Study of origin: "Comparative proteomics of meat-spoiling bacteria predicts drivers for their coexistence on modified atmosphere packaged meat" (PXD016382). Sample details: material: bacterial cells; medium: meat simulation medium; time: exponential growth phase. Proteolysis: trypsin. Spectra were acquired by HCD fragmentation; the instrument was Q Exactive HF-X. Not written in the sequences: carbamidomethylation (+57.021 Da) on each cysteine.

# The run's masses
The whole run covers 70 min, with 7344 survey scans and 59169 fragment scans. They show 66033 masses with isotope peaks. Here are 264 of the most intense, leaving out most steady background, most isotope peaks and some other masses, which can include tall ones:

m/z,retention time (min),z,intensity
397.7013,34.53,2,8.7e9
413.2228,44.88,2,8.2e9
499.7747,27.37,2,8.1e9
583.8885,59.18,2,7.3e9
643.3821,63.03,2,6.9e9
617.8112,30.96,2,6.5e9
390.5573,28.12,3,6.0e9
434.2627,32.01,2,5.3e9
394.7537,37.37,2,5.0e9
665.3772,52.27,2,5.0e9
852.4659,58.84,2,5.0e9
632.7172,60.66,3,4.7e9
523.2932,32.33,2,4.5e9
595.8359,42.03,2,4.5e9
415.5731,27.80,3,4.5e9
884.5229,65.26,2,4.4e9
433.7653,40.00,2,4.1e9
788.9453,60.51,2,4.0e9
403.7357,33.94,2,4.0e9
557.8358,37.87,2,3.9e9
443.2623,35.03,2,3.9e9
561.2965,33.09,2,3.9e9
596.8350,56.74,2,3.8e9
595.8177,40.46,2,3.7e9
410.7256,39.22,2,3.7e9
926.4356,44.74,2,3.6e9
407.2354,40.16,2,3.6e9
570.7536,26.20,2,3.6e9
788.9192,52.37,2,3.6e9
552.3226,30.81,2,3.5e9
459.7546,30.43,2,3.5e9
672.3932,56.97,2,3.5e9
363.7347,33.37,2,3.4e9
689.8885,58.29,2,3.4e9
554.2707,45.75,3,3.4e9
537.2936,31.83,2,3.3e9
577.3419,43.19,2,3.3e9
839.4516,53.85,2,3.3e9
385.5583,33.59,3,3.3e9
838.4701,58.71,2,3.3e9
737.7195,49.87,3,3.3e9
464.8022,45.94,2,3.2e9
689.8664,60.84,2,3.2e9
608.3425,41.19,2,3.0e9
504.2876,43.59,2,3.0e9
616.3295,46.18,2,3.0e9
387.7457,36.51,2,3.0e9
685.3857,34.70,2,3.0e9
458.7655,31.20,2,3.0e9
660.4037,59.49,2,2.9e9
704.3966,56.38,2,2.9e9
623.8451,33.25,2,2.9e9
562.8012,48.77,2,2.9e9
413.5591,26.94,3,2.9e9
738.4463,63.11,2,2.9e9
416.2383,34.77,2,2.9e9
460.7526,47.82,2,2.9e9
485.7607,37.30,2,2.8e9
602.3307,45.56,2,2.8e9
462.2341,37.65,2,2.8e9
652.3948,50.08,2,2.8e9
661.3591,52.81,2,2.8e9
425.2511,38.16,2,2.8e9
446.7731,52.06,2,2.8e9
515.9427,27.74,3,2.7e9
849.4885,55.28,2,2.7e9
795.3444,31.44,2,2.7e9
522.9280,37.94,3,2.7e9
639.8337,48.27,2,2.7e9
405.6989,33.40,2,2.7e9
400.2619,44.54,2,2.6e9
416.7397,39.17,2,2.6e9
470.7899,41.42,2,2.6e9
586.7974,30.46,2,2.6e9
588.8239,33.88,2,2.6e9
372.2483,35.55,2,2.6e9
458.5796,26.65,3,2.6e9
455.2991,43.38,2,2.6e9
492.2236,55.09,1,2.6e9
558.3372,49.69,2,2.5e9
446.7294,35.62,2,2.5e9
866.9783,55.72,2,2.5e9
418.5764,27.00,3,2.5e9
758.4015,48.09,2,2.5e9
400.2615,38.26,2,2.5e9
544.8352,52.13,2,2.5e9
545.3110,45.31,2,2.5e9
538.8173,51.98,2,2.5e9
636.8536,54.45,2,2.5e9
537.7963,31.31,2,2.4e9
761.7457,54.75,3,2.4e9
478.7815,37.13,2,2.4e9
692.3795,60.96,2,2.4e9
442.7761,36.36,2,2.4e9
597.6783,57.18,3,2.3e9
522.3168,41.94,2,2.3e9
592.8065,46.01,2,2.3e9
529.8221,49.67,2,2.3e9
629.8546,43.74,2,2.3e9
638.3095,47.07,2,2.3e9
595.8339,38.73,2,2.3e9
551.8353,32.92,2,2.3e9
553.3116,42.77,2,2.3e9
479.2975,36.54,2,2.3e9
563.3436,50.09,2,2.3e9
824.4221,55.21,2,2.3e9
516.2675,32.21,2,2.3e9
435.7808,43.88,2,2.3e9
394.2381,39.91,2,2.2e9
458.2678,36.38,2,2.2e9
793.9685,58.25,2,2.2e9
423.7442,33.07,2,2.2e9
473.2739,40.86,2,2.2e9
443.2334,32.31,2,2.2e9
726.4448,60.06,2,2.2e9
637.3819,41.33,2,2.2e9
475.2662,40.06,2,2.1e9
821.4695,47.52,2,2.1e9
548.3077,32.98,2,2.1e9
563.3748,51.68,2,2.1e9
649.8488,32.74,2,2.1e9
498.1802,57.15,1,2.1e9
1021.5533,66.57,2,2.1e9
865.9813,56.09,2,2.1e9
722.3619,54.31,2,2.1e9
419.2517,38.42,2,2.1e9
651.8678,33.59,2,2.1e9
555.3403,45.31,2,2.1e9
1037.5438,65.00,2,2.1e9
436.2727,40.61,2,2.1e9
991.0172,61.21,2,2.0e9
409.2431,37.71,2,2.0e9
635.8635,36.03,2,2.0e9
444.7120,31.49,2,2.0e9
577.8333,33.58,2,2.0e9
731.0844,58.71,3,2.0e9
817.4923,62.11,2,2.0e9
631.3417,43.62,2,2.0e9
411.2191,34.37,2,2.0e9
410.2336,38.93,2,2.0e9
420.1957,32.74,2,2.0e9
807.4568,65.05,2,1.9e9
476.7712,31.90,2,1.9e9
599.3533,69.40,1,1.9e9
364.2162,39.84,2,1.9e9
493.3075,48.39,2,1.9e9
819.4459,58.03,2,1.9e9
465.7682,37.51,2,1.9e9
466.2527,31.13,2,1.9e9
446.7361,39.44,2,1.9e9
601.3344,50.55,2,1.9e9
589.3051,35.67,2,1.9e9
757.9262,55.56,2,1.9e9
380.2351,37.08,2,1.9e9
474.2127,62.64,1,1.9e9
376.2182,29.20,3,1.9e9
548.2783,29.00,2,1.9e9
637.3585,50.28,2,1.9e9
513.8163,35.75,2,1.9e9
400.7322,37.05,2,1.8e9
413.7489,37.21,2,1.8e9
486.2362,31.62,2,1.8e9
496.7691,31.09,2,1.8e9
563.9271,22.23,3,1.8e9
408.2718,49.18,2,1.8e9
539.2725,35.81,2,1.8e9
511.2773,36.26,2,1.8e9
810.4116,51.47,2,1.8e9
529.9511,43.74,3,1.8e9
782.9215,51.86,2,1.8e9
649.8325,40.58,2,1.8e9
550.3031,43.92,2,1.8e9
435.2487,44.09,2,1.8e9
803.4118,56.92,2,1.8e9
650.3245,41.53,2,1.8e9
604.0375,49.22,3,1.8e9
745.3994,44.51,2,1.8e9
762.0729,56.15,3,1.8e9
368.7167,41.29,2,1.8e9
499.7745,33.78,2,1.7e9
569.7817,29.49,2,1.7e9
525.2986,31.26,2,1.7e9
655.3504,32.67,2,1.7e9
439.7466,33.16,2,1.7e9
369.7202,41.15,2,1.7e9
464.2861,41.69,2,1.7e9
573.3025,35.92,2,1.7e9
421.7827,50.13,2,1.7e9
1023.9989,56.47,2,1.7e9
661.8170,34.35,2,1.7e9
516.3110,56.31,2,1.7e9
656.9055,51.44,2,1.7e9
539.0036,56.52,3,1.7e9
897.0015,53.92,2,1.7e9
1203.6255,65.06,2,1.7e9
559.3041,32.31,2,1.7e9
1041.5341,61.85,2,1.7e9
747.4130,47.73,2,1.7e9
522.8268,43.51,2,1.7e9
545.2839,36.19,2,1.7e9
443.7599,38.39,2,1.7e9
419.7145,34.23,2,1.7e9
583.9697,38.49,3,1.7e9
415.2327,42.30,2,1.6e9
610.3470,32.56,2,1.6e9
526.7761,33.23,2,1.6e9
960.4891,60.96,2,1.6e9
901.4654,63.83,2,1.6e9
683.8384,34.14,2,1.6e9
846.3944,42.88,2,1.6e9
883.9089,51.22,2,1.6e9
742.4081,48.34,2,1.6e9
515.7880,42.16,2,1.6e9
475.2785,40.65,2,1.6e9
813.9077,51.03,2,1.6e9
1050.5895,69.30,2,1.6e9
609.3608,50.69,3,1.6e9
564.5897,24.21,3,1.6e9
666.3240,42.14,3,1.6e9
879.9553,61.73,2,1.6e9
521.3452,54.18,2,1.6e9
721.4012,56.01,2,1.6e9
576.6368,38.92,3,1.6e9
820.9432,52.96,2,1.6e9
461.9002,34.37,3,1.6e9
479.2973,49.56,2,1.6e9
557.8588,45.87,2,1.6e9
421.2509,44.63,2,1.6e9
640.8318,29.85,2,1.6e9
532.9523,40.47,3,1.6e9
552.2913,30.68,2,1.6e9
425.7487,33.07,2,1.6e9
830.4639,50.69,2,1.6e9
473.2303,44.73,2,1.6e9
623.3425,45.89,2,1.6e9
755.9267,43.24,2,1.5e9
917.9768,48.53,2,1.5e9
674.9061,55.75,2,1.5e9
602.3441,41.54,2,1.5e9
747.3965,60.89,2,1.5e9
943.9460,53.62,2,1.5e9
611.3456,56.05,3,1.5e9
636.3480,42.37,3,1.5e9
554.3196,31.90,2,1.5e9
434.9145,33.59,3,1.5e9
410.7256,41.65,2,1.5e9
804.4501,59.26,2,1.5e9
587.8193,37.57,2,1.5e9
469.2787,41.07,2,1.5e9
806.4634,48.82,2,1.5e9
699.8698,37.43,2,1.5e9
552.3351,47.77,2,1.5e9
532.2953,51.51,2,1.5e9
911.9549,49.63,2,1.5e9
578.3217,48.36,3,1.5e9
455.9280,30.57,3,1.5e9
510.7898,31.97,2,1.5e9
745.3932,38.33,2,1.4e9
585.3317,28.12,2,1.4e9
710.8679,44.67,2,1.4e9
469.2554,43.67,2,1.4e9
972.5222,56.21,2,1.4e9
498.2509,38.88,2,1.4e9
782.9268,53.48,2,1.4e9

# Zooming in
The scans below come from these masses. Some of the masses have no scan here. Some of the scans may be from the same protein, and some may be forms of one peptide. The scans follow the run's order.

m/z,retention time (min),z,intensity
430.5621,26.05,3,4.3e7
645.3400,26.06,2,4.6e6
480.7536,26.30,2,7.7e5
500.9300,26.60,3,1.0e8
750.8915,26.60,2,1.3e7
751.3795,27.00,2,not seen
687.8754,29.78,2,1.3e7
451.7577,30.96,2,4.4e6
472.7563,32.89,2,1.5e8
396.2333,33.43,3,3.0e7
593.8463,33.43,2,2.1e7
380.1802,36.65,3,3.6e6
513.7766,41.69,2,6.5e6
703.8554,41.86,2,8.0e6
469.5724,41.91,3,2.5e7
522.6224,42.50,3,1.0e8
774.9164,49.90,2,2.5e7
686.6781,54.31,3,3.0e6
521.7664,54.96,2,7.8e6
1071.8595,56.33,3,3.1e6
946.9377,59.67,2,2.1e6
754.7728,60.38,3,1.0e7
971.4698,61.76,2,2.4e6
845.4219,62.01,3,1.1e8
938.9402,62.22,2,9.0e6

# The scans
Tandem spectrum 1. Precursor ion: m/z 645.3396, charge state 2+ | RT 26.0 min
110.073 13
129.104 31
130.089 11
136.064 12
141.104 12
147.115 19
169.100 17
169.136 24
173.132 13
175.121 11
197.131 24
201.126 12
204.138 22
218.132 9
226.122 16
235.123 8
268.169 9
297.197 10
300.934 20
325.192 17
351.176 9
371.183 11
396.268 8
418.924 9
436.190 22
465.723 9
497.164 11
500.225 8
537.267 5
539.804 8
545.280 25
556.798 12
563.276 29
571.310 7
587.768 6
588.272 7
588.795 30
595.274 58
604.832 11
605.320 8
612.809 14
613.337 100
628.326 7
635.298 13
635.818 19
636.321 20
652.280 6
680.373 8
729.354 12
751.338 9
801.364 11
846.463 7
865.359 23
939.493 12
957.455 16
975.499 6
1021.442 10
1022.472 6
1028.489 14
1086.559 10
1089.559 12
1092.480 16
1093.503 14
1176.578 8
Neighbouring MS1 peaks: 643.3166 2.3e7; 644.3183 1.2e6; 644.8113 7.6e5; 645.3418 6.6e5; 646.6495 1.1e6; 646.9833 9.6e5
Top candidate: LSNEERPLM(ox)GK 0.99
Source protein: Phenylalanine--tRNA ligase alpha subunit (pheS, A0A1D2K9T7)
Fragment annotation: {"147.115": "y1+", "204.138": "y2+", "351.176": "y3+", "846.463": "y7+", "975.499": "y8+", "1089.559": "y9+", "545.280": "y9++", "1176.578": "y10+", "588.795": "y10++", "201.126": "b2+", "729.354": "b6+", "939.493": "b8+", "129.104": "y1-H2O+", "130.089": "y1-NH3+", "556.798": "y10-CH4SO++", "563.276": "b10-H2O++", "173.132": "a2+", "613.337": "precursor-CH4SO++"}
Probably mixed in: VPAGVDDGQQM(ox)R (2+, m/z 644.81): y1+ 175.121, b2+ 197.131, b3+ 268.169, b4+ 325.192, y5+ 635.298, y7+ 865.359

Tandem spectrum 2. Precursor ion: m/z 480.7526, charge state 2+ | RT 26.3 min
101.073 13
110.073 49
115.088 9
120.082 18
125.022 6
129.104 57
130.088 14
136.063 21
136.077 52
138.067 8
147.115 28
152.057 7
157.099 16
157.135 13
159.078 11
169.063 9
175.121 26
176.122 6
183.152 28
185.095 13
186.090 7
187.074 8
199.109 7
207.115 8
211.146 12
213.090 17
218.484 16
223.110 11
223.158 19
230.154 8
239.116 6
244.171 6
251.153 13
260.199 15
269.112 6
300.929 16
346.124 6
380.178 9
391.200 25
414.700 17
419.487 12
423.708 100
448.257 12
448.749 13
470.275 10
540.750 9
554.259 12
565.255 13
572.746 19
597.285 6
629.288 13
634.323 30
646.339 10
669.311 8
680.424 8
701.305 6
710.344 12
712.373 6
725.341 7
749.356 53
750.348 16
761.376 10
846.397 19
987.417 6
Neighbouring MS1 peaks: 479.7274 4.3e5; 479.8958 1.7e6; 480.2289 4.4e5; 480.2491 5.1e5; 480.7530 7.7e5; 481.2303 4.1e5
Top candidate: HITM(ox)SDLK 0.90
Source protein: Phenylalanine--tRNA ligase alpha subunit (pheS, A0A1D2K9T7)
Fragment annotation: {"147.115": "y1+", "260.199": "y2+", "710.344": "y6+", "251.153": "b2+", "701.305": "b6+", "129.104": "y1-H2O+", "130.088": "y1-NH3+", "223.158": "a2+", "448.749": "precursor-CH4SO++", "110.073": "Imm-H"}

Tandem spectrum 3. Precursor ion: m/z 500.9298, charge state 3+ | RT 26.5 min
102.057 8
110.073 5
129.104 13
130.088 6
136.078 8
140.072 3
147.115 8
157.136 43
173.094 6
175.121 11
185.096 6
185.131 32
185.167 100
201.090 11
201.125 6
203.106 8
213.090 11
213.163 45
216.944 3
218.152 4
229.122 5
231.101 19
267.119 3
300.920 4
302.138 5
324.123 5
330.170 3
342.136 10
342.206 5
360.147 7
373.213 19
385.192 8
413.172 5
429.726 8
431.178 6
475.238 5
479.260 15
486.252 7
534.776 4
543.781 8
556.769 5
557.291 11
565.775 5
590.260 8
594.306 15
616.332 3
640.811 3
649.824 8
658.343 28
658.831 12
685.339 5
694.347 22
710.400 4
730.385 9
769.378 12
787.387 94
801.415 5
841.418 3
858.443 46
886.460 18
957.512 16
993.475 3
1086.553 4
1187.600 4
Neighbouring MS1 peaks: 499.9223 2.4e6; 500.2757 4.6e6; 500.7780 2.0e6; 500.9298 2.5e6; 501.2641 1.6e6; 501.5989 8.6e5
Top candidate: IAETEVGANDKPEK 0.99
Source protein: Peptidyl-prolyl cis-trans isomerase (CNY62_12200, A0A1D2KVU9)
Fragment annotation: {"147.115": "y1+", "373.213": "y3+", "616.332": "y5+", "730.385": "y6+", "801.415": "y7+", "858.443": "y8+", "429.726": "y8++", "957.512": "y9+", "479.260": "y9++", "1086.553": "y10+", "543.781": "y10++", "1187.600": "y11+", "594.306": "y11++", "658.831": "y12++", "694.347": "y13++", "185.131": "b2+", "129.104": "y1-H2O+", "130.088": "y1-NH3+", "841.418": "y8-NH3+", "534.776": "y10-H2O++", "649.824": "y12-H2O++", "685.339": "y13-H2O++", "157.136": "a2+", "302.138": "int(AET)", "330.170": "int(TEV)", "342.136": "int(ETE-H2O)", "360.147": "int(ETE)", "102.057": "Imm-E"}

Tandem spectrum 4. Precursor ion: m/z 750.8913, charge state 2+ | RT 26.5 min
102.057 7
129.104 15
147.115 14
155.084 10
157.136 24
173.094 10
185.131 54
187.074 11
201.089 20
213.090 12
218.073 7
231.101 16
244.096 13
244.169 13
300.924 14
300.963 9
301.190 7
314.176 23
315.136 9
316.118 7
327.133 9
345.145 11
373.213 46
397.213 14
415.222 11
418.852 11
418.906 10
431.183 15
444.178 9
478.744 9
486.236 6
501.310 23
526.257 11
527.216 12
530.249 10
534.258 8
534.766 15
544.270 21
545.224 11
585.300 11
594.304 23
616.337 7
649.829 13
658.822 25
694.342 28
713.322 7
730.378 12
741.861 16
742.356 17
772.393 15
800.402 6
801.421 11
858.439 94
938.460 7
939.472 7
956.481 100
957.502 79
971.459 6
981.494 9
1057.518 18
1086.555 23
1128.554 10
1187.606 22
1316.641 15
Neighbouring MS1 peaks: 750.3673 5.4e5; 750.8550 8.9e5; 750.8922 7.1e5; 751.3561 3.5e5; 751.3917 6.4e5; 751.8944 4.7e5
Same neutral mass as scan 3, in a different charge state and at about the same time. The peaks in common include scan 3's y7+, y8+, y9+, y10+, y11+, y11++, y12++ and y13++.
Top candidate: IAETEVGANDKPEK 0.99
Source protein: Peptidyl-prolyl cis-trans isomerase (CNY62_12200, A0A1D2KVU9)
Fragment annotation: {"147.115": "y1+", "373.213": "y3+", "501.310": "y4+", "616.337": "y5+", "730.378": "y6+", "801.421": "y7+", "858.439": "y8+", "957.502": "y9+", "1086.555": "y10+", "1187.606": "y11+", "594.304": "y11++", "1316.641": "y12+", "658.822": "y12++", "694.342": "y13++", "185.131": "b2+", "314.176": "b3+", "415.222": "b4+", "544.270": "b5+", "1128.554": "b11+", "129.104": "y1-H2O+", "534.766": "y10-H2O++", "585.300": "y11-H2O++", "649.829": "y12-H2O++", "397.213": "b4-H2O+", "526.257": "b5-H2O+", "157.136": "a2+", "173.094": "int(AE-CO)", "201.089": "int(AE)", "213.090": "int(ET-H2O)", "231.101": "int(ET)", "431.183": "int(AETE)", "102.057": "Imm-E"}

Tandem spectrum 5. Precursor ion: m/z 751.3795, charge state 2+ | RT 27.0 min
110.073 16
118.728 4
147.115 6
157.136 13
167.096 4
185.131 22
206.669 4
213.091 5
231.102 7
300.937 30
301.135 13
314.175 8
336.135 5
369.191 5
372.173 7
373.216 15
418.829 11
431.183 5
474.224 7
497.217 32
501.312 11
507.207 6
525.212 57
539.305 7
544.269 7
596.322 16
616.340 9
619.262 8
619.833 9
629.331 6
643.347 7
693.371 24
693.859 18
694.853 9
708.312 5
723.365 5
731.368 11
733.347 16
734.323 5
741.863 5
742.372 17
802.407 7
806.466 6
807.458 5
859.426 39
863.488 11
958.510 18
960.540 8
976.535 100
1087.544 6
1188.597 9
Against scan 4, this peptide measures about 0.98 Da heavier. Shared peaks include scan 4's b2+, b3+, b5+, y1+, y3+, y4+ and y5+. Moved by the same mass: that scan's y6+ to 731.368, y7+ to 802.407, y8+ to 859.426, y10+ to 1087.544, y11+ to 1188.597.
Top candidate: IAETEVGAN(deam)DKPEK 0.99
Source protein: Peptidyl-prolyl cis-trans isomerase (CNY62_12200, A0A1D2KVU9)
Fragment annotation: {"147.115": "y1+", "373.216": "y3+", "501.312": "y4+", "616.340": "y5+", "731.368": "y6+", "802.407": "y7+", "859.426": "y8+", "1087.544": "y10+", "1188.597": "y11+", "185.131": "b2+", "314.175": "b3+", "544.269": "b5+", "157.136": "a2+", "742.372": "precursor-H2O++", "431.183": "int(AETE)"}

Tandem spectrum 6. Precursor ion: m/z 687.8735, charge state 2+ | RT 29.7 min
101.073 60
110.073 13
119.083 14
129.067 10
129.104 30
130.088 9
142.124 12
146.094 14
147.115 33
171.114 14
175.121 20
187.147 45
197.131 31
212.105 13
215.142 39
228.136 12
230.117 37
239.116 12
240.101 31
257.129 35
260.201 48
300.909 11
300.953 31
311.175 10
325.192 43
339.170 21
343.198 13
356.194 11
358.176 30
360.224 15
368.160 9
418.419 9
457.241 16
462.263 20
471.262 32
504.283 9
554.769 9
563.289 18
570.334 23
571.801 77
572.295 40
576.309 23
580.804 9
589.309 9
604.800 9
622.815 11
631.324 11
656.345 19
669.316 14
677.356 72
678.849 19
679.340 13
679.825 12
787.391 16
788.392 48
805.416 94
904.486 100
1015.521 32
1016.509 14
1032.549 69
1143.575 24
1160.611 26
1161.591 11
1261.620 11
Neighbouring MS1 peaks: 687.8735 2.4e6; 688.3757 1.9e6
Top candidate: ITQQVQTNSDLK 0.99
Source protein: Cell division protein FtsL (ftsL, A0A1D2K7C5)
Fragment annotation: {"147.115": "y1+", "260.201": "y2+", "462.263": "y4+", "576.309": "y5+", "677.356": "y6+", "805.416": "y7+", "904.486": "y8+", "1032.549": "y9+", "1160.611": "y10+", "580.804": "y10++", "631.324": "y11++", "215.142": "b2+", "343.198": "b3+", "471.262": "b4+", "570.334": "b5+", "129.104": "y1-H2O+", "130.088": "y1-NH3+", "787.391": "y7-H2O+", "788.392": "y7-NH3+", "1015.521": "y9-NH3+", "1143.575": "y10-NH3+", "571.801": "y10-H2O++", "572.295": "y10-NH3++", "622.815": "y11-NH3++", "197.131": "b2-H2O+", "325.192": "b3-H2O+", "187.147": "a2+", "212.105": "int(TQ-H2O)", "228.136": "int(QV)", "230.117": "int(TQ)", "257.129": "int(QQ)", "358.176": "int(TQQ)", "101.073": "Imm-Q"}

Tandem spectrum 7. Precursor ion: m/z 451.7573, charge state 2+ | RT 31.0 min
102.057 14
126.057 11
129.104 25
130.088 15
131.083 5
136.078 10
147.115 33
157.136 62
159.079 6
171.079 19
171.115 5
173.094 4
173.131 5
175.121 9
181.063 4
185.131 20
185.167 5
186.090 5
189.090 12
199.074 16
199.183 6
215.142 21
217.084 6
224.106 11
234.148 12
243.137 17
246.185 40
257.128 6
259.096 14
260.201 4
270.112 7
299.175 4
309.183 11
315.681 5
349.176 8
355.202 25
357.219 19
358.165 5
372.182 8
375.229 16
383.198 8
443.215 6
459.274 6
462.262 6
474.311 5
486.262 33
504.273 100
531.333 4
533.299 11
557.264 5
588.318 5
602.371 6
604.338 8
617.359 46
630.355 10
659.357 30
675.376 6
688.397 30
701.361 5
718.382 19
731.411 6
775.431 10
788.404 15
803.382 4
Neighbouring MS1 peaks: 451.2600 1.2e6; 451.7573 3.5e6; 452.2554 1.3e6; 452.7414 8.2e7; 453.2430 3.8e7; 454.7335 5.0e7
Top candidate: ALNAAIDSK 0.99
Source protein: Peptide ABC transporter substrate-binding protein (BTBSAS_40076, A0A1D2L3X5)
Fragment annotation: {"147.115": "y1+", "234.148": "y2+", "349.176": "y3+", "462.262": "y4+", "533.299": "y5+", "604.338": "y6+", "718.382": "y7+", "185.131": "b2+", "299.175": "b3+", "129.104": "y1-H2O+", "130.088": "y1-NH3+", "701.361": "y7-NH3+", "157.136": "a2+", "257.128": "int(NAA)"}
Probably mixed in: ESAIEEVK (2+, m/z 452.74): b2+ 217.084, y2+ 246.185, y3+ 375.229, y4+ 504.273, y5+ 617.359, y6+ 688.397, y7+ 775.431

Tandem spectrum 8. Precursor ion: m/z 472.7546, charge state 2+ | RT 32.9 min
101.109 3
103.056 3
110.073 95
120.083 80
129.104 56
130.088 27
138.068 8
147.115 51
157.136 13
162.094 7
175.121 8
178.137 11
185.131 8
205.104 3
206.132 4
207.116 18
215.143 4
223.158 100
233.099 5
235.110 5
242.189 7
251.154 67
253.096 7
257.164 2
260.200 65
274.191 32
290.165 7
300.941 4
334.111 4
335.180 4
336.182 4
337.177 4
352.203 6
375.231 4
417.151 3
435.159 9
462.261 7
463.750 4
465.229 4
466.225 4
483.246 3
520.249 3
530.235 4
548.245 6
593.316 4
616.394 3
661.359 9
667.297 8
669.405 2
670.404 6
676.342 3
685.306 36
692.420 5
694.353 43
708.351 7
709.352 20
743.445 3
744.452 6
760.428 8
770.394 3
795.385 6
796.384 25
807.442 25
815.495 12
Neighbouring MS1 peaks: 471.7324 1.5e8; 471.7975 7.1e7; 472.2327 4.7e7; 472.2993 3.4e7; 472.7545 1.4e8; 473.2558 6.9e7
Relative to scan 2, this peptide measures about 16.00 Da lighter. The peaks in common include that scan's b2+, y1+ and y2+. Shifted by that mass: that scan's b6+ to 685.306, y6+ to 694.353.
Top candidate: HITMSDLK 0.99
Source protein: Phenylalanine--tRNA ligase alpha subunit (pheS, A0A1D2K9T7)
Fragment annotation: {"147.115": "y1+", "260.200": "y2+", "375.231": "y3+", "462.261": "y4+", "694.353": "y6+", "807.442": "y7+", "251.154": "b2+", "352.203": "b3+", "483.246": "b4+", "685.306": "b6+", "129.104": "y1-H2O+", "130.088": "y1-NH3+", "242.189": "y2-H2O+", "676.342": "y6-H2O+", "667.297": "b6-H2O+", "223.158": "a2+", "463.750": "precursor-H2O++", "205.104": "int(TM-CO)", "215.143": "int(IT)", "233.099": "int(TM)", "334.111": "int(MSD)", "435.159": "int(TMSD)", "101.109": "Imm-K", "110.073": "Imm-H"}

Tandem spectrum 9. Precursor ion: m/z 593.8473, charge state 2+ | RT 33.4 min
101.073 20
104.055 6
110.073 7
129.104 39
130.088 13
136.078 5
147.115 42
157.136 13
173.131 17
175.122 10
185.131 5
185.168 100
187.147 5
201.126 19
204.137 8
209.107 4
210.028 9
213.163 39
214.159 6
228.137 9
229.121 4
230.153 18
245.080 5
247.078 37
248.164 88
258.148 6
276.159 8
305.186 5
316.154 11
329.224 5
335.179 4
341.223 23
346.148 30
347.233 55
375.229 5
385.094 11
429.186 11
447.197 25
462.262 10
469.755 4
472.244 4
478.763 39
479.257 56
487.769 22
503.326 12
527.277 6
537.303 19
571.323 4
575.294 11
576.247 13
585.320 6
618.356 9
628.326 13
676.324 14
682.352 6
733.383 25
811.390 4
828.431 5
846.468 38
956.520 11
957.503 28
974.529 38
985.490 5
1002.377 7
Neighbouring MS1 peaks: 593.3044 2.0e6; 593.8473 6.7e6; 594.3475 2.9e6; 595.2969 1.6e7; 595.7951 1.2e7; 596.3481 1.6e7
Top candidate: LVQLDDKVEK 0.99
Source protein: Peptidyl-prolyl cis-trans isomerase (CNY62_12200, A0A1D2KVU9)
Fragment annotation: {"147.115": "y1+", "276.159": "y2+", "375.229": "y3+", "503.326": "y4+", "618.356": "y5+", "733.383": "y6+", "846.468": "y7+", "974.529": "y8+", "487.769": "y8++", "537.303": "y9++", "213.163": "b2+", "341.223": "b3+", "129.104": "y1-H2O+", "130.088": "y1-NH3+", "258.148": "y2-H2O+", "956.520": "y8-H2O+", "957.503": "y8-NH3+", "478.763": "y8-H2O++", "479.257": "y8-NH3++", "185.168": "a2+", "201.126": "int(LD-CO)", "228.137": "int(VQ)", "229.121": "int(LD)", "472.244": "int(LDDK)", "101.073": "Imm-Q"}

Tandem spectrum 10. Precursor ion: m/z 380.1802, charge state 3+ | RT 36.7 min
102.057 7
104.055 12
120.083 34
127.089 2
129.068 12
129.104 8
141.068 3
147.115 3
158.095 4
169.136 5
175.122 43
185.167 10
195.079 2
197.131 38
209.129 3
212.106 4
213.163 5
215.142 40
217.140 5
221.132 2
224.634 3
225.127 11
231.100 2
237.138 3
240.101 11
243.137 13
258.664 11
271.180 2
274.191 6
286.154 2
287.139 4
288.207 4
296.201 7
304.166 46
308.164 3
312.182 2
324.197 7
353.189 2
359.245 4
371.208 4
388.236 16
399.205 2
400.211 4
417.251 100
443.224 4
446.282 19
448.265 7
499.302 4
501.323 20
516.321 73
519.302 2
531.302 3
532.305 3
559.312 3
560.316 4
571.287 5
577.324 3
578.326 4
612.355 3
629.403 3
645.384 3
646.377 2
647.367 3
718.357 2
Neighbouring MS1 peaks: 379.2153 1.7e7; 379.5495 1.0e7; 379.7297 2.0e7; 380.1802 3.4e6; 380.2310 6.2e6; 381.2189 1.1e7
Top candidate: FGDTFQMHR 0.99
Source protein: Cof-type HAD-IIB family hydrolase (BTBSAS_170012, A0A1D2KM66)
Fragment annotation: {"175.122": "y1+", "312.182": "y2+", "443.224": "y3+", "571.287": "y4+", "718.357": "y5+", "158.095": "y1-NH3+", "104.055": "Imm-M", "120.083": "Imm-F"}

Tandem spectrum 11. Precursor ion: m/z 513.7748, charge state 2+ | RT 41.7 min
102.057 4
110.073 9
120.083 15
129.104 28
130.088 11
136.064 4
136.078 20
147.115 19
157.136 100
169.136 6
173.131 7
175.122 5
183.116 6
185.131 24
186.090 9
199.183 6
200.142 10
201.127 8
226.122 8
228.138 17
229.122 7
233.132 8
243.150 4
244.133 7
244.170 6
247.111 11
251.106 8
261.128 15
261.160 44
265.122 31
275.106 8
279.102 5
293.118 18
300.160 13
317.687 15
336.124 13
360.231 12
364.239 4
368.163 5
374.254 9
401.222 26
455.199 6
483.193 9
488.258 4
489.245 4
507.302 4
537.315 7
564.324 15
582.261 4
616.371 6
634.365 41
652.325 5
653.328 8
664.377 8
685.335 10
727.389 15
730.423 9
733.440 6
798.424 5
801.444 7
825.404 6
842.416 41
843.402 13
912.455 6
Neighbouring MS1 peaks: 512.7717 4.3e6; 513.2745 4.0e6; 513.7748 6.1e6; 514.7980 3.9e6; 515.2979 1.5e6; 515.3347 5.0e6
Top candidate: AIDYGFVNK 0.99
Source protein: Cof-type HAD-IIB family hydrolase (BTBSAS_170012, A0A1D2KM66)
Fragment annotation: {"147.115": "y1+", "261.160": "y2+", "360.231": "y3+", "507.302": "y4+", "564.324": "y5+", "727.389": "y6+", "842.416": "y7+", "185.131": "b2+", "300.160": "b3+", "129.104": "y1-H2O+", "130.088": "y1-NH3+", "243.150": "y2-H2O+", "244.133": "y2-NH3+", "157.136": "a2+", "201.127": "int(ID-CO)", "229.122": "int(ID)", "251.106": "int(DY-CO)", "279.102": "int(DY)", "336.124": "int(DYG)", "483.193": "int(DYGF)", "120.083": "Imm-F", "136.078": "Imm-Y"}

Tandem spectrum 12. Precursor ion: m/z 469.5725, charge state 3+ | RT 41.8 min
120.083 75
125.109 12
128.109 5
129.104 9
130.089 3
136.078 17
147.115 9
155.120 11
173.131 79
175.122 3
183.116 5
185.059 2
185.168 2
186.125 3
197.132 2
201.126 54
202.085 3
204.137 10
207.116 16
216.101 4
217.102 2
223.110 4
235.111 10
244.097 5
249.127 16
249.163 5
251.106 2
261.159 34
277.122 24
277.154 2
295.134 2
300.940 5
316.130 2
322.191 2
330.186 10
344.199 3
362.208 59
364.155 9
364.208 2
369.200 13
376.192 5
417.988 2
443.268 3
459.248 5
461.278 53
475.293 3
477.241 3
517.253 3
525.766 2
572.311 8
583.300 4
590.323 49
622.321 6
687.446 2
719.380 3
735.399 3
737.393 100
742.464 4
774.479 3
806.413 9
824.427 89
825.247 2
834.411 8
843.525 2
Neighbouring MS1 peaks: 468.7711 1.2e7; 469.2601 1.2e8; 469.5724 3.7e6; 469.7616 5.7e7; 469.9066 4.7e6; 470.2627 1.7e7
Top candidate: NEISNNLYHFR 0.90
Source protein: Peptidyl-prolyl cis-trans isomerase (CNY62_12200, A0A1D2KVU9)
Fragment annotation: {"175.122": "y1+", "322.191": "y2+", "459.248": "y3+", "622.321": "y4+", "735.399": "y5+", "525.766": "y8++", "244.097": "b2+", "517.253": "y8-NH3++", "216.101": "a2+", "120.083": "Imm-F", "136.078": "Imm-Y"}

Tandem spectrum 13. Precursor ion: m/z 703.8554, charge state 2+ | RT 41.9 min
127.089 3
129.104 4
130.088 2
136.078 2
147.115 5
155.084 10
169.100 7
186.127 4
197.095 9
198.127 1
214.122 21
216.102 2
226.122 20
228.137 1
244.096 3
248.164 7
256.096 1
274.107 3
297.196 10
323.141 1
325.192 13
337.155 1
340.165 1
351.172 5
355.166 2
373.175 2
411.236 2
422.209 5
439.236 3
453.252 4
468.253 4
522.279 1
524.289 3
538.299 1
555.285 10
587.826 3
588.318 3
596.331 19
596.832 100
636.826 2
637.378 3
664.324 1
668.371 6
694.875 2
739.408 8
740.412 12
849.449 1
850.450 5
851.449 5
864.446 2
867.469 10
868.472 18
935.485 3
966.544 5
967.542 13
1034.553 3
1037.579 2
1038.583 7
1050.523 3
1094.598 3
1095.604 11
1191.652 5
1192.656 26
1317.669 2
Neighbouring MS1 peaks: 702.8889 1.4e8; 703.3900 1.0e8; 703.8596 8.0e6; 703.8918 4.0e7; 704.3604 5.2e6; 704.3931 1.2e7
Top candidate: NEISNNLYHFR 0.90
Source protein: Peptidyl-prolyl cis-trans isomerase (CNY62_12200, A0A1D2KVU9)
Fragment annotation: {"849.449": "y6+", "1050.523": "y8+", "244.096": "b2+", "216.102": "a2+", "136.078": "Imm-Y"}

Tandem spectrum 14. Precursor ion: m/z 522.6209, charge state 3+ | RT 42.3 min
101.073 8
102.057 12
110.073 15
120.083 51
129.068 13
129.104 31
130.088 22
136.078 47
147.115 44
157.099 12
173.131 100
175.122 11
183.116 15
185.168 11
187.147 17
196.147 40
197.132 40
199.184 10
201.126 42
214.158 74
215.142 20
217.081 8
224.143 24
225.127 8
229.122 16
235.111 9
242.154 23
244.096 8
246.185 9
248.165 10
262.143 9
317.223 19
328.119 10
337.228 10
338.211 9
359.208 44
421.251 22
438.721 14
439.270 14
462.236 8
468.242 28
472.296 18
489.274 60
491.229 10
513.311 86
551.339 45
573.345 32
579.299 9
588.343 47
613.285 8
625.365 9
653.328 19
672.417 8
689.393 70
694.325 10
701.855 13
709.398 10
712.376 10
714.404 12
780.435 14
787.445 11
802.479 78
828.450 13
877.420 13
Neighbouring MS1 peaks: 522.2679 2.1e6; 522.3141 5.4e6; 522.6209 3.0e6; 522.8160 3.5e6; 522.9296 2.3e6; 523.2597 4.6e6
Top candidate: QLAHESIDVTLPSR 0.99
Source protein: Phenylalanine--tRNA ligase alpha subunit (pheS, A0A1D2K9T7)
Fragment annotation: {"175.122": "y1+", "359.208": "y3+", "472.296": "y4+", "573.345": "y5+", "672.417": "y6+", "787.445": "y7+", "242.154": "b2+", "579.299": "b5+", "224.143": "b2-H2O+", "225.127": "b2-NH3+", "877.420": "b8-NH3+", "438.721": "b8-H2O++", "101.073": "a1+", "214.158": "a2+", "102.057": "Imm-E", "110.073": "Imm-H"}
Probably mixed in: QILTVGDAVK (2+, m/z 522.32): y1+ 147.115, y2+ 246.185, y3+ 317.223, y5+ 489.274, y6+ 588.343, y7+ 689.393, y8+ 802.479

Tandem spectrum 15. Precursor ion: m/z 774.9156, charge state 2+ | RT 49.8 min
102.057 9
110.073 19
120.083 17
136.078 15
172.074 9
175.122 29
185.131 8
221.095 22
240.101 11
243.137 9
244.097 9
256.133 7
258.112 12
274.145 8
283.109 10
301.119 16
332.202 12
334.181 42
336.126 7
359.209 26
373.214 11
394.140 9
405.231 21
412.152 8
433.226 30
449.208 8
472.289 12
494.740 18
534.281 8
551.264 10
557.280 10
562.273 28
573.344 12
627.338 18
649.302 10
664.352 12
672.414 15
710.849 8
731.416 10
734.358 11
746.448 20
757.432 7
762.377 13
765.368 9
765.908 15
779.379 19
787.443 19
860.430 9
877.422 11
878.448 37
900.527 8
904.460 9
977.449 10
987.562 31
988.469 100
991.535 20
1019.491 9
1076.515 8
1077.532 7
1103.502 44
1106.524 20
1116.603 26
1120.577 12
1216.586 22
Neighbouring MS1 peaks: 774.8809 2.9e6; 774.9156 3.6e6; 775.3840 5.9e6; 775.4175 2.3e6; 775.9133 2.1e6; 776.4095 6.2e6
Against scan 14, this peptide measures about 17.02 Da lighter. The peaks in common include that scan's y1+, y3+, y4+, y5+, y6+ and y7+. Moved by the same mass: that scan's b5+ to 562.273.
Top candidate: (pyro)-QLAHESIDVTLPSR 0.99
Source protein: Phenylalanine--tRNA ligase alpha subunit (pheS, A0A1D2K9T7)
Fragment annotation: {"175.122": "y1+", "359.209": "y3+", "472.289": "y4+", "573.344": "y5+", "672.414": "y6+", "787.443": "y7+", "900.527": "y8+", "987.562": "y9+", "1116.603": "y10+", "627.338": "y11++", "433.226": "b4+", "562.273": "b5+", "649.302": "b6+", "877.422": "b8+", "1077.532": "b10+", "405.231": "a4+", "765.908": "precursor-H2O++", "102.057": "Imm-E", "110.073": "Imm-H"}
Probably mixed in: YGIIDPETEIEDR (2+, m/z 775.38): b2+ 221.095, b3+ 334.181, y6+ 762.377, y8+ 988.469, y9+ 1103.502, y10+ 1216.586

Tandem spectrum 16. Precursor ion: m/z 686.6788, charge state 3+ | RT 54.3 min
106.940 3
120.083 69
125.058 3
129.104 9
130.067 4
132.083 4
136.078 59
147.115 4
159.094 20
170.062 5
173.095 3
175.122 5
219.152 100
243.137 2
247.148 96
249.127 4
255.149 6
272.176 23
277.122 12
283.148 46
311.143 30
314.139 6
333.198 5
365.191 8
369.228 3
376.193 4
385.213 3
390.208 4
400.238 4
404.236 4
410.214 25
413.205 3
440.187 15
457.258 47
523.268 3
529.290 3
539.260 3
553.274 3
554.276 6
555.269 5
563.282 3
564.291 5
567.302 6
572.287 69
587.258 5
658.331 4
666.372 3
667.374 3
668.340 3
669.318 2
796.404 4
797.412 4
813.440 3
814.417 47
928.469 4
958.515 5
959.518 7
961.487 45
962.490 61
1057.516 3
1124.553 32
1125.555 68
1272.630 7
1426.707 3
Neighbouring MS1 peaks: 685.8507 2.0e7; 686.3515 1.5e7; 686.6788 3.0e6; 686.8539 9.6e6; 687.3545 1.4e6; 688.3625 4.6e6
Top candidate: WSNDKPVTAEDFVYAWK picked at isotope +2 0.95
Source protein: Peptide ABC transporter substrate-binding protein (BTBSAS_40076, A0A1D2L3X5)
Fragment annotation: {"147.115": "y1+", "333.198": "y2+", "404.236": "y3+", "567.302": "y4+", "666.372": "y5+", "813.440": "y6+", "1057.516": "y8+", "928.469": "b8+", "129.104": "y1-H2O+", "120.083": "Imm-F", "136.078": "Imm-Y", "159.094": "Imm-W", "667.374": "y5+ isotope"}

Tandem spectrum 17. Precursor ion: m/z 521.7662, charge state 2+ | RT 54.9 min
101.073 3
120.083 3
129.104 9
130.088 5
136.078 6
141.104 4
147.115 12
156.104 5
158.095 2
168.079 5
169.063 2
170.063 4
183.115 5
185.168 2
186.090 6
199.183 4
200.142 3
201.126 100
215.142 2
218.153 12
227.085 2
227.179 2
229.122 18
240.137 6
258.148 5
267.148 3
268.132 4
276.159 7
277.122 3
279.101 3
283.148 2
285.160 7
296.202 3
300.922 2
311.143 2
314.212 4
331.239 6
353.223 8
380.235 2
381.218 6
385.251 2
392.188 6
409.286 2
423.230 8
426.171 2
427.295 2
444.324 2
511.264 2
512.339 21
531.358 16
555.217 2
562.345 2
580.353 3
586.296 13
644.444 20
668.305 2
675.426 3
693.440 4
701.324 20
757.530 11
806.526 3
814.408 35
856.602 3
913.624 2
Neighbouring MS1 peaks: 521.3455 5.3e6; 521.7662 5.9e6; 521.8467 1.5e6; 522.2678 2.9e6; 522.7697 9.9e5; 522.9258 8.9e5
Top candidate: DIIDYFEK 0.99
Source protein: Cof-type HAD-IIB family hydrolase (BTBSAS_170012, A0A1D2KM66)
Fragment annotation: {"147.115": "y1+", "276.159": "y2+", "423.230": "y3+", "586.296": "y4+", "701.324": "y5+", "814.408": "y6+", "229.122": "b2+", "129.104": "y1-H2O+", "130.088": "y1-NH3+", "258.148": "y2-H2O+", "201.126": "a2+", "314.212": "a3+", "199.183": "int(II-CO)", "227.179": "int(II)", "277.122": "int(FE)", "279.101": "int(DY)", "283.148": "int(YF-CO)", "311.143": "int(YF)", "392.188": "int(IDY)", "426.171": "int(DYF)", "555.217": "int(DYFE)", "120.083": "Imm-F", "136.078": "Imm-Y"}
Probably mixed in: QGVILSIIAK (2+, m/z 521.34): b2+ 186.090, y2+ 218.153, b3+ 285.160, y3+ 331.239, y4+ 444.324, y5+ 531.358, y6+ 644.444, y7+ 757.530, y8+ 856.602, y9+ 913.624

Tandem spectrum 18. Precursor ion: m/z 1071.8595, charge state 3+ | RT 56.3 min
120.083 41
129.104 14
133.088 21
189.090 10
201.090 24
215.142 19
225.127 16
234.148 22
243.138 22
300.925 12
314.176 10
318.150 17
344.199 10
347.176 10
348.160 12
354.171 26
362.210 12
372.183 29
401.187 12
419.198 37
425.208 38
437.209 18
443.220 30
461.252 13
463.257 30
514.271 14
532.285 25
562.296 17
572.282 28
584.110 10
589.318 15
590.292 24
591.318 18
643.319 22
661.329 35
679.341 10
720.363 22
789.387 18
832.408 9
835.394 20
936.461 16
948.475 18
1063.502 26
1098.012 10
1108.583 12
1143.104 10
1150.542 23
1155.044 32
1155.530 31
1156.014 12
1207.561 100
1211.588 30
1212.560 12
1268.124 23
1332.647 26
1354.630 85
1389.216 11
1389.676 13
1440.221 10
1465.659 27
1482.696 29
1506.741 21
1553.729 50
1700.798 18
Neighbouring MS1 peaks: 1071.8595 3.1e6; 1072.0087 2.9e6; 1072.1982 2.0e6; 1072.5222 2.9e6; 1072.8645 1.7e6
Top candidate: STFTIELLNDDADGSKPTAEYIQDQWQK 0.90
Source protein: Peptide ABC transporter substrate-binding protein (BTBSAS_40076, A0A1D2L3X5)
Fragment annotation: {"461.252": "y3+", "589.318": "y4+", "832.408": "y6+", "1506.741": "y12+", "1098.012": "y19++", "1155.044": "y20++", "1211.588": "y21++", "1268.124": "y22++", "1332.647": "y23++", "189.090": "b2+", "437.209": "b4+", "679.341": "b6+", "129.104": "y1-H2O+", "318.150": "b3-H2O+", "419.198": "b4-H2O+", "532.285": "b5-H2O+", "661.329": "b6-H2O+", "120.083": "Imm-F"}
Probably mixed in: ELEAFAQFGSDLDEQTQSK (2+, m/z 1072.01): y2+ 234.148, b2+ 243.138, y3+ 362.210, b3+ 372.183, b4+ 443.220, y4+ 463.257, b5+ 590.292, y5+ 591.318, y6+ 720.363, b7+ 789.387, y7+ 835.394, b8+ 936.461, y8+ 948.475, y9+ 1063.502, y10+ 1150.542, y11+ 1207.561, y12+ 1354.630, y13+ 1482.696, y14+ 1553.729, y15+ 1700.798

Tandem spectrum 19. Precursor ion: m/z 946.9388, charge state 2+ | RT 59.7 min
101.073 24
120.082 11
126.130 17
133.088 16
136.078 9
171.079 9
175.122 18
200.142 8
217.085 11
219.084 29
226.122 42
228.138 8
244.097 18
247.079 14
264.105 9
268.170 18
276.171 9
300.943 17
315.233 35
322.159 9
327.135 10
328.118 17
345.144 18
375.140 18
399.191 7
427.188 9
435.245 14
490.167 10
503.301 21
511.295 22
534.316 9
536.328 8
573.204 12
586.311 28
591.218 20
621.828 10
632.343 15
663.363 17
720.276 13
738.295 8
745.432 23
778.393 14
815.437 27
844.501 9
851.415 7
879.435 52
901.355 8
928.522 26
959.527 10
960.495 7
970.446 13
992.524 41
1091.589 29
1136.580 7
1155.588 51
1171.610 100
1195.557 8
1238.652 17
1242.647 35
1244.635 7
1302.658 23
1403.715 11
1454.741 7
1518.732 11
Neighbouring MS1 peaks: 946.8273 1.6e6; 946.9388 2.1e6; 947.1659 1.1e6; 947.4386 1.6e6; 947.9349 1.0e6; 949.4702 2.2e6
Top candidate: DMQDTFYITDEVLM(ox)R 0.99
Source protein: Phenylalanine--tRNA ligase alpha subunit (pheS, A0A1D2K9T7)
Fragment annotation: {"175.122": "y1+", "322.159": "y2+", "435.245": "y3+", "534.316": "y4+", "663.363": "y5+", "778.393": "y6+", "879.435": "y7+", "992.524": "y8+", "1155.588": "y9+", "1302.658": "y10+", "1403.715": "y11+", "1518.732": "y12+", "247.079": "b2+", "375.140": "b3+", "490.167": "b4+", "591.218": "b5+", "738.295": "b6+", "901.355": "b7+", "815.437": "y7-CH4SO+", "928.522": "y8-CH4SO+", "1091.589": "y9-CH4SO+", "1454.741": "y12-CH4SO+", "573.204": "b5-H2O+", "720.276": "b6-H2O+", "219.084": "a2+", "327.135": "int(QDT-H2O)", "345.144": "int(QDT)", "101.073": "Imm-Q", "120.082": "Imm-F", "136.078": "Imm-Y"}

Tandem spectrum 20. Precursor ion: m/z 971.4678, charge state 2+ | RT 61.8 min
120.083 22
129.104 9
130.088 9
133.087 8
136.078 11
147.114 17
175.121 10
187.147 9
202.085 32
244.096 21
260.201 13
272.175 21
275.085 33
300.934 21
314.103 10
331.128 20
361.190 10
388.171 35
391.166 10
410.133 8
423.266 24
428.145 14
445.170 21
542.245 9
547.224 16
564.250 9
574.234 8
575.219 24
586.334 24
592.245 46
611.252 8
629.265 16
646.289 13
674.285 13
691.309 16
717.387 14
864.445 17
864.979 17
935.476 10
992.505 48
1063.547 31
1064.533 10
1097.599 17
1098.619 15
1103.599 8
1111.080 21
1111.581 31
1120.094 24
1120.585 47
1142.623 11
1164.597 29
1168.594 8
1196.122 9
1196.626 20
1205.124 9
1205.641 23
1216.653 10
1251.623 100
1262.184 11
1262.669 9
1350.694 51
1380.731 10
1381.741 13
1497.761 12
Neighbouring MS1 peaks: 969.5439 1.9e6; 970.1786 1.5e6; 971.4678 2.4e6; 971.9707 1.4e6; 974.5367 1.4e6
Top candidate: SNENFVSTAGAFMYYIK 0.99
Source protein: Peptide ABC transporter substrate-binding protein (BTBSAS_40076, A0A1D2L3X5)
Fragment annotation: {"147.114": "y1+", "260.201": "y2+", "423.266": "y3+", "586.334": "y4+", "864.445": "y6+", "935.476": "y7+", "992.505": "y8+", "1063.547": "y9+", "1164.597": "y10+", "1251.623": "y11+", "1350.694": "y12+", "1497.761": "y13+", "202.085": "b2+", "331.128": "b3+", "445.170": "b4+", "592.245": "b5+", "691.309": "b6+", "129.104": "y1-H2O+", "130.088": "y1-NH3+", "314.103": "b3-NH3+", "428.145": "b4-NH3+", "574.234": "b5-H2O+", "575.219": "b5-NH3+", "674.285": "b6-NH3+", "564.250": "a5+", "244.096": "int(NE)", "361.190": "int(NFV)", "391.166": "int(ENF)", "120.083": "Imm-F", "136.078": "Imm-Y"}

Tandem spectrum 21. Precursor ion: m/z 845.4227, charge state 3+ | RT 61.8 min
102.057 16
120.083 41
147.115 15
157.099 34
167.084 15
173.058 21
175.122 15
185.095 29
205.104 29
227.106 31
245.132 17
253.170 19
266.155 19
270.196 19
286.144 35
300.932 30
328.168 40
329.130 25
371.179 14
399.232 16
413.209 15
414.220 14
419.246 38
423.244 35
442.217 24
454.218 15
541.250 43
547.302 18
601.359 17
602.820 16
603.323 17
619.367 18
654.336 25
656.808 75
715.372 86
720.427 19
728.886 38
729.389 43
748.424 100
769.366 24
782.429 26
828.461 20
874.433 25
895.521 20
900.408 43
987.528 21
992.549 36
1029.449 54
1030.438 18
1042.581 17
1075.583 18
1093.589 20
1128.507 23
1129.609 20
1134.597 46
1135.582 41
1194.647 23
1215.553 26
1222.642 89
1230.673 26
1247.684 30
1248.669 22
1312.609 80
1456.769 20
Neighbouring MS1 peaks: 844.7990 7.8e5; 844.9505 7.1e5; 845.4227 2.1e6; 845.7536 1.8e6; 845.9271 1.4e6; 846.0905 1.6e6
Top candidate: LRPSFFPFTEPSVEMDISCFK 0.99
Source protein: Phenylalanine--tRNA ligase alpha subunit (pheS, A0A1D2K9T7)
Fragment annotation: {"147.115": "y1+", "454.218": "y3+", "541.250": "y4+", "654.336": "y5+", "769.366": "y6+", "900.408": "y7+", "1029.449": "y8+", "1215.553": "y10+", "1312.609": "y11+", "656.808": "y11++", "270.196": "b2+", "601.359": "b5+", "748.424": "b6+", "423.244": "b7++", "992.549": "b8+", "1093.589": "b9+", "547.302": "b9++", "1222.642": "b10+", "253.170": "b2-NH3+", "175.122": "b3-H2O++", "1075.583": "b9-H2O+", "602.820": "b10-H2O++", "874.433": "b15-H2O++", "720.427": "a6+", "1194.647": "a10+", "157.099": "int(PS-CO)", "167.084": "int(PS-H2O)", "185.095": "int(PS)", "227.106": "int(EP)", "245.132": "int(FP)", "413.209": "int(EPSV)", "102.057": "Imm-E", "120.083": "Imm-F", "603.323": "b10-H2O++ isotope"}

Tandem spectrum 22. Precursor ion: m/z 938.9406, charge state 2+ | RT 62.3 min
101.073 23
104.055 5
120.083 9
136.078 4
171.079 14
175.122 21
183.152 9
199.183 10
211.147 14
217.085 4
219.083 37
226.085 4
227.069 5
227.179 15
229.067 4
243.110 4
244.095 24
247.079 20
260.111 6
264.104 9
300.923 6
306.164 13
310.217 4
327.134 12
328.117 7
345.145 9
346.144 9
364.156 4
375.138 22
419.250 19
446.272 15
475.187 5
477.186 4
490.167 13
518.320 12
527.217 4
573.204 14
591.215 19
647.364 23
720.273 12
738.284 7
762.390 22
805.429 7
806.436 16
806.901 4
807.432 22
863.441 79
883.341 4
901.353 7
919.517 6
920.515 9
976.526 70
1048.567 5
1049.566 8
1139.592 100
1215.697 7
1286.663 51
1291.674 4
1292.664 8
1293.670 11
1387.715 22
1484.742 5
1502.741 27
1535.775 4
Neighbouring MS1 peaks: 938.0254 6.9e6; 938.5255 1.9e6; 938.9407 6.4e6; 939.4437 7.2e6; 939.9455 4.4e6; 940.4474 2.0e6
Compared with scan 19, the neutral mass is about 16.00 Da lighter. Shared peaks include that scan's b2+, b3+, b4+, b5+, b6+, b7+ and y1+. Shifted by that mass: scan 19's y2+ to 306.164, y3+ to 419.250, y4+ to 518.320, y5+ to 647.364, y6+ to 762.390.
Top candidate: DMQDTFYITDEVLMR 0.99
Source protein: Phenylalanine--tRNA ligase alpha subunit (pheS, A0A1D2K9T7)
Fragment annotation: {"175.122": "y1+", "306.164": "y2+", "419.250": "y3+", "518.320": "y4+", "647.364": "y5+", "762.390": "y6+", "863.441": "y7+", "976.526": "y8+", "1139.592": "y9+", "1286.663": "y10+", "1387.715": "y11+", "1502.741": "y12+", "247.079": "b2+", "375.138": "b3+", "490.167": "b4+", "591.215": "b5+", "738.284": "b6+", "901.353": "b7+", "1484.742": "y12-H2O+", "806.901": "y13-H2O++", "229.067": "b2-H2O+", "573.204": "b5-H2O+", "720.273": "b6-H2O+", "883.341": "b7-H2O+", "219.083": "a2+", "217.085": "int(DT)", "244.095": "int(QD)", "260.111": "int(MQ)", "327.134": "int(QDT-H2O)", "345.145": "int(QDT)", "346.144": "int(DTF-H2O)", "364.156": "int(DTF)", "527.217": "int(DTFY)", "101.073": "Imm-Q", "104.055": "Imm-M", "120.083": "Imm-F", "136.078": "Imm-Y"}

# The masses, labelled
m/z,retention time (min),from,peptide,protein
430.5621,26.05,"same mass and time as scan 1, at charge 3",LSNEERPLM(ox)GK,pheS
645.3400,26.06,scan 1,LSNEERPLM(ox)GK,pheS
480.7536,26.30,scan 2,HITM(ox)SDLK,pheS
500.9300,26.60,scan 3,IAETEVGANDKPEK,Peptidyl-prolyl cis-trans isomerase (A0A1D2KVU9)
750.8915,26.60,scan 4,IAETEVGANDKPEK,Peptidyl-prolyl cis-trans isomerase (A0A1D2KVU9)
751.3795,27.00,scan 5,IAETEVGAN(deam)DKPEK,Peptidyl-prolyl cis-trans isomerase (A0A1D2KVU9)
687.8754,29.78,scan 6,ITQQVQTNSDLK,ftsL
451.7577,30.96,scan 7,ALNAAIDSK,Peptide ABC transporter substrate-binding protein (A0A1D2L3X5)
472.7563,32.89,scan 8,HITMSDLK,pheS
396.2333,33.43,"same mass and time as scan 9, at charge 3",LVQLDDKVEK,Peptidyl-prolyl cis-trans isomerase (A0A1D2KVU9)
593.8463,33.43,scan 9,LVQLDDKVEK,Peptidyl-prolyl cis-trans isomerase (A0A1D2KVU9)
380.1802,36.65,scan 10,FGDTFQMHR,Cof-type HAD-IIB family hydrolase (A0A1D2KM66)
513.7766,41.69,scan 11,AIDYGFVNK,Cof-type HAD-IIB family hydrolase (A0A1D2KM66)
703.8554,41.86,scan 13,NEISNNLYHFR,Peptidyl-prolyl cis-trans isomerase (A0A1D2KVU9)
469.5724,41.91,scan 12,NEISNNLYHFR,Peptidyl-prolyl cis-trans isomerase (A0A1D2KVU9)
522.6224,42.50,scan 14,QLAHESIDVTLPSR,pheS
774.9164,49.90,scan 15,(pyro)-QLAHESIDVTLPSR,pheS
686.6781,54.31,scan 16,WSNDKPVTAEDFVYAWK picked at isotope +2,Peptide ABC transporter substrate-binding protein (A0A1D2L3X5)
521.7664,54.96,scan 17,DIIDYFEK,Cof-type HAD-IIB family hydrolase (A0A1D2KM66)
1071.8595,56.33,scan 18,STFTIELLNDDADGSKPTAEYIQDQWQK,Peptide ABC transporter substrate-binding protein (A0A1D2L3X5)
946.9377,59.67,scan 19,DMQDTFYITDEVLM(ox)R,pheS
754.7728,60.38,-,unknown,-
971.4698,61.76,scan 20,SNENFVSTAGAFMYYIK,Peptide ABC transporter substrate-binding protein (A0A1D2L3X5)
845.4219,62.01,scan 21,LRPSFFPFTEPSVEMDISCFK,pheS
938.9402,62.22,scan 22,DMQDTFYITDEVLMR,pheS

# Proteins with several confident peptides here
- Scans 1, 2, 8, 14, 15, 19, 21 and 22: 5 peptides of Phenylalanine--tRNA ligase alpha subunit (pheS, A0A1D2K9T7). These scans cover residues 50-60, 88-101, 155-169, 223-230 and 249-269 of its 347 residues.
- Scans 3, 4, 5, 9, 12 and 13: 3 peptides of Peptidyl-prolyl cis-trans isomerase (CNY62_12200, A0A1D2KVU9). These scans cover residues 48-57, 132-142 and 216-229 of its 240 residues.
- Scans 7, 16, 18 and 20: 4 peptides of Peptide ABC transporter substrate-binding protein (BTBSAS_40076, A0A1D2L3X5). These scans cover residues 112-128, 287-303, 323-331 and 392-419 of its 554 residues.
- Scans 10, 11 and 17: 3 peptides of Cof-type HAD-IIB family hydrolase (BTBSAS_170012, A0A1D2KM66). These scans cover residues 89-96, 155-163 and 180-188 of its 281 residues.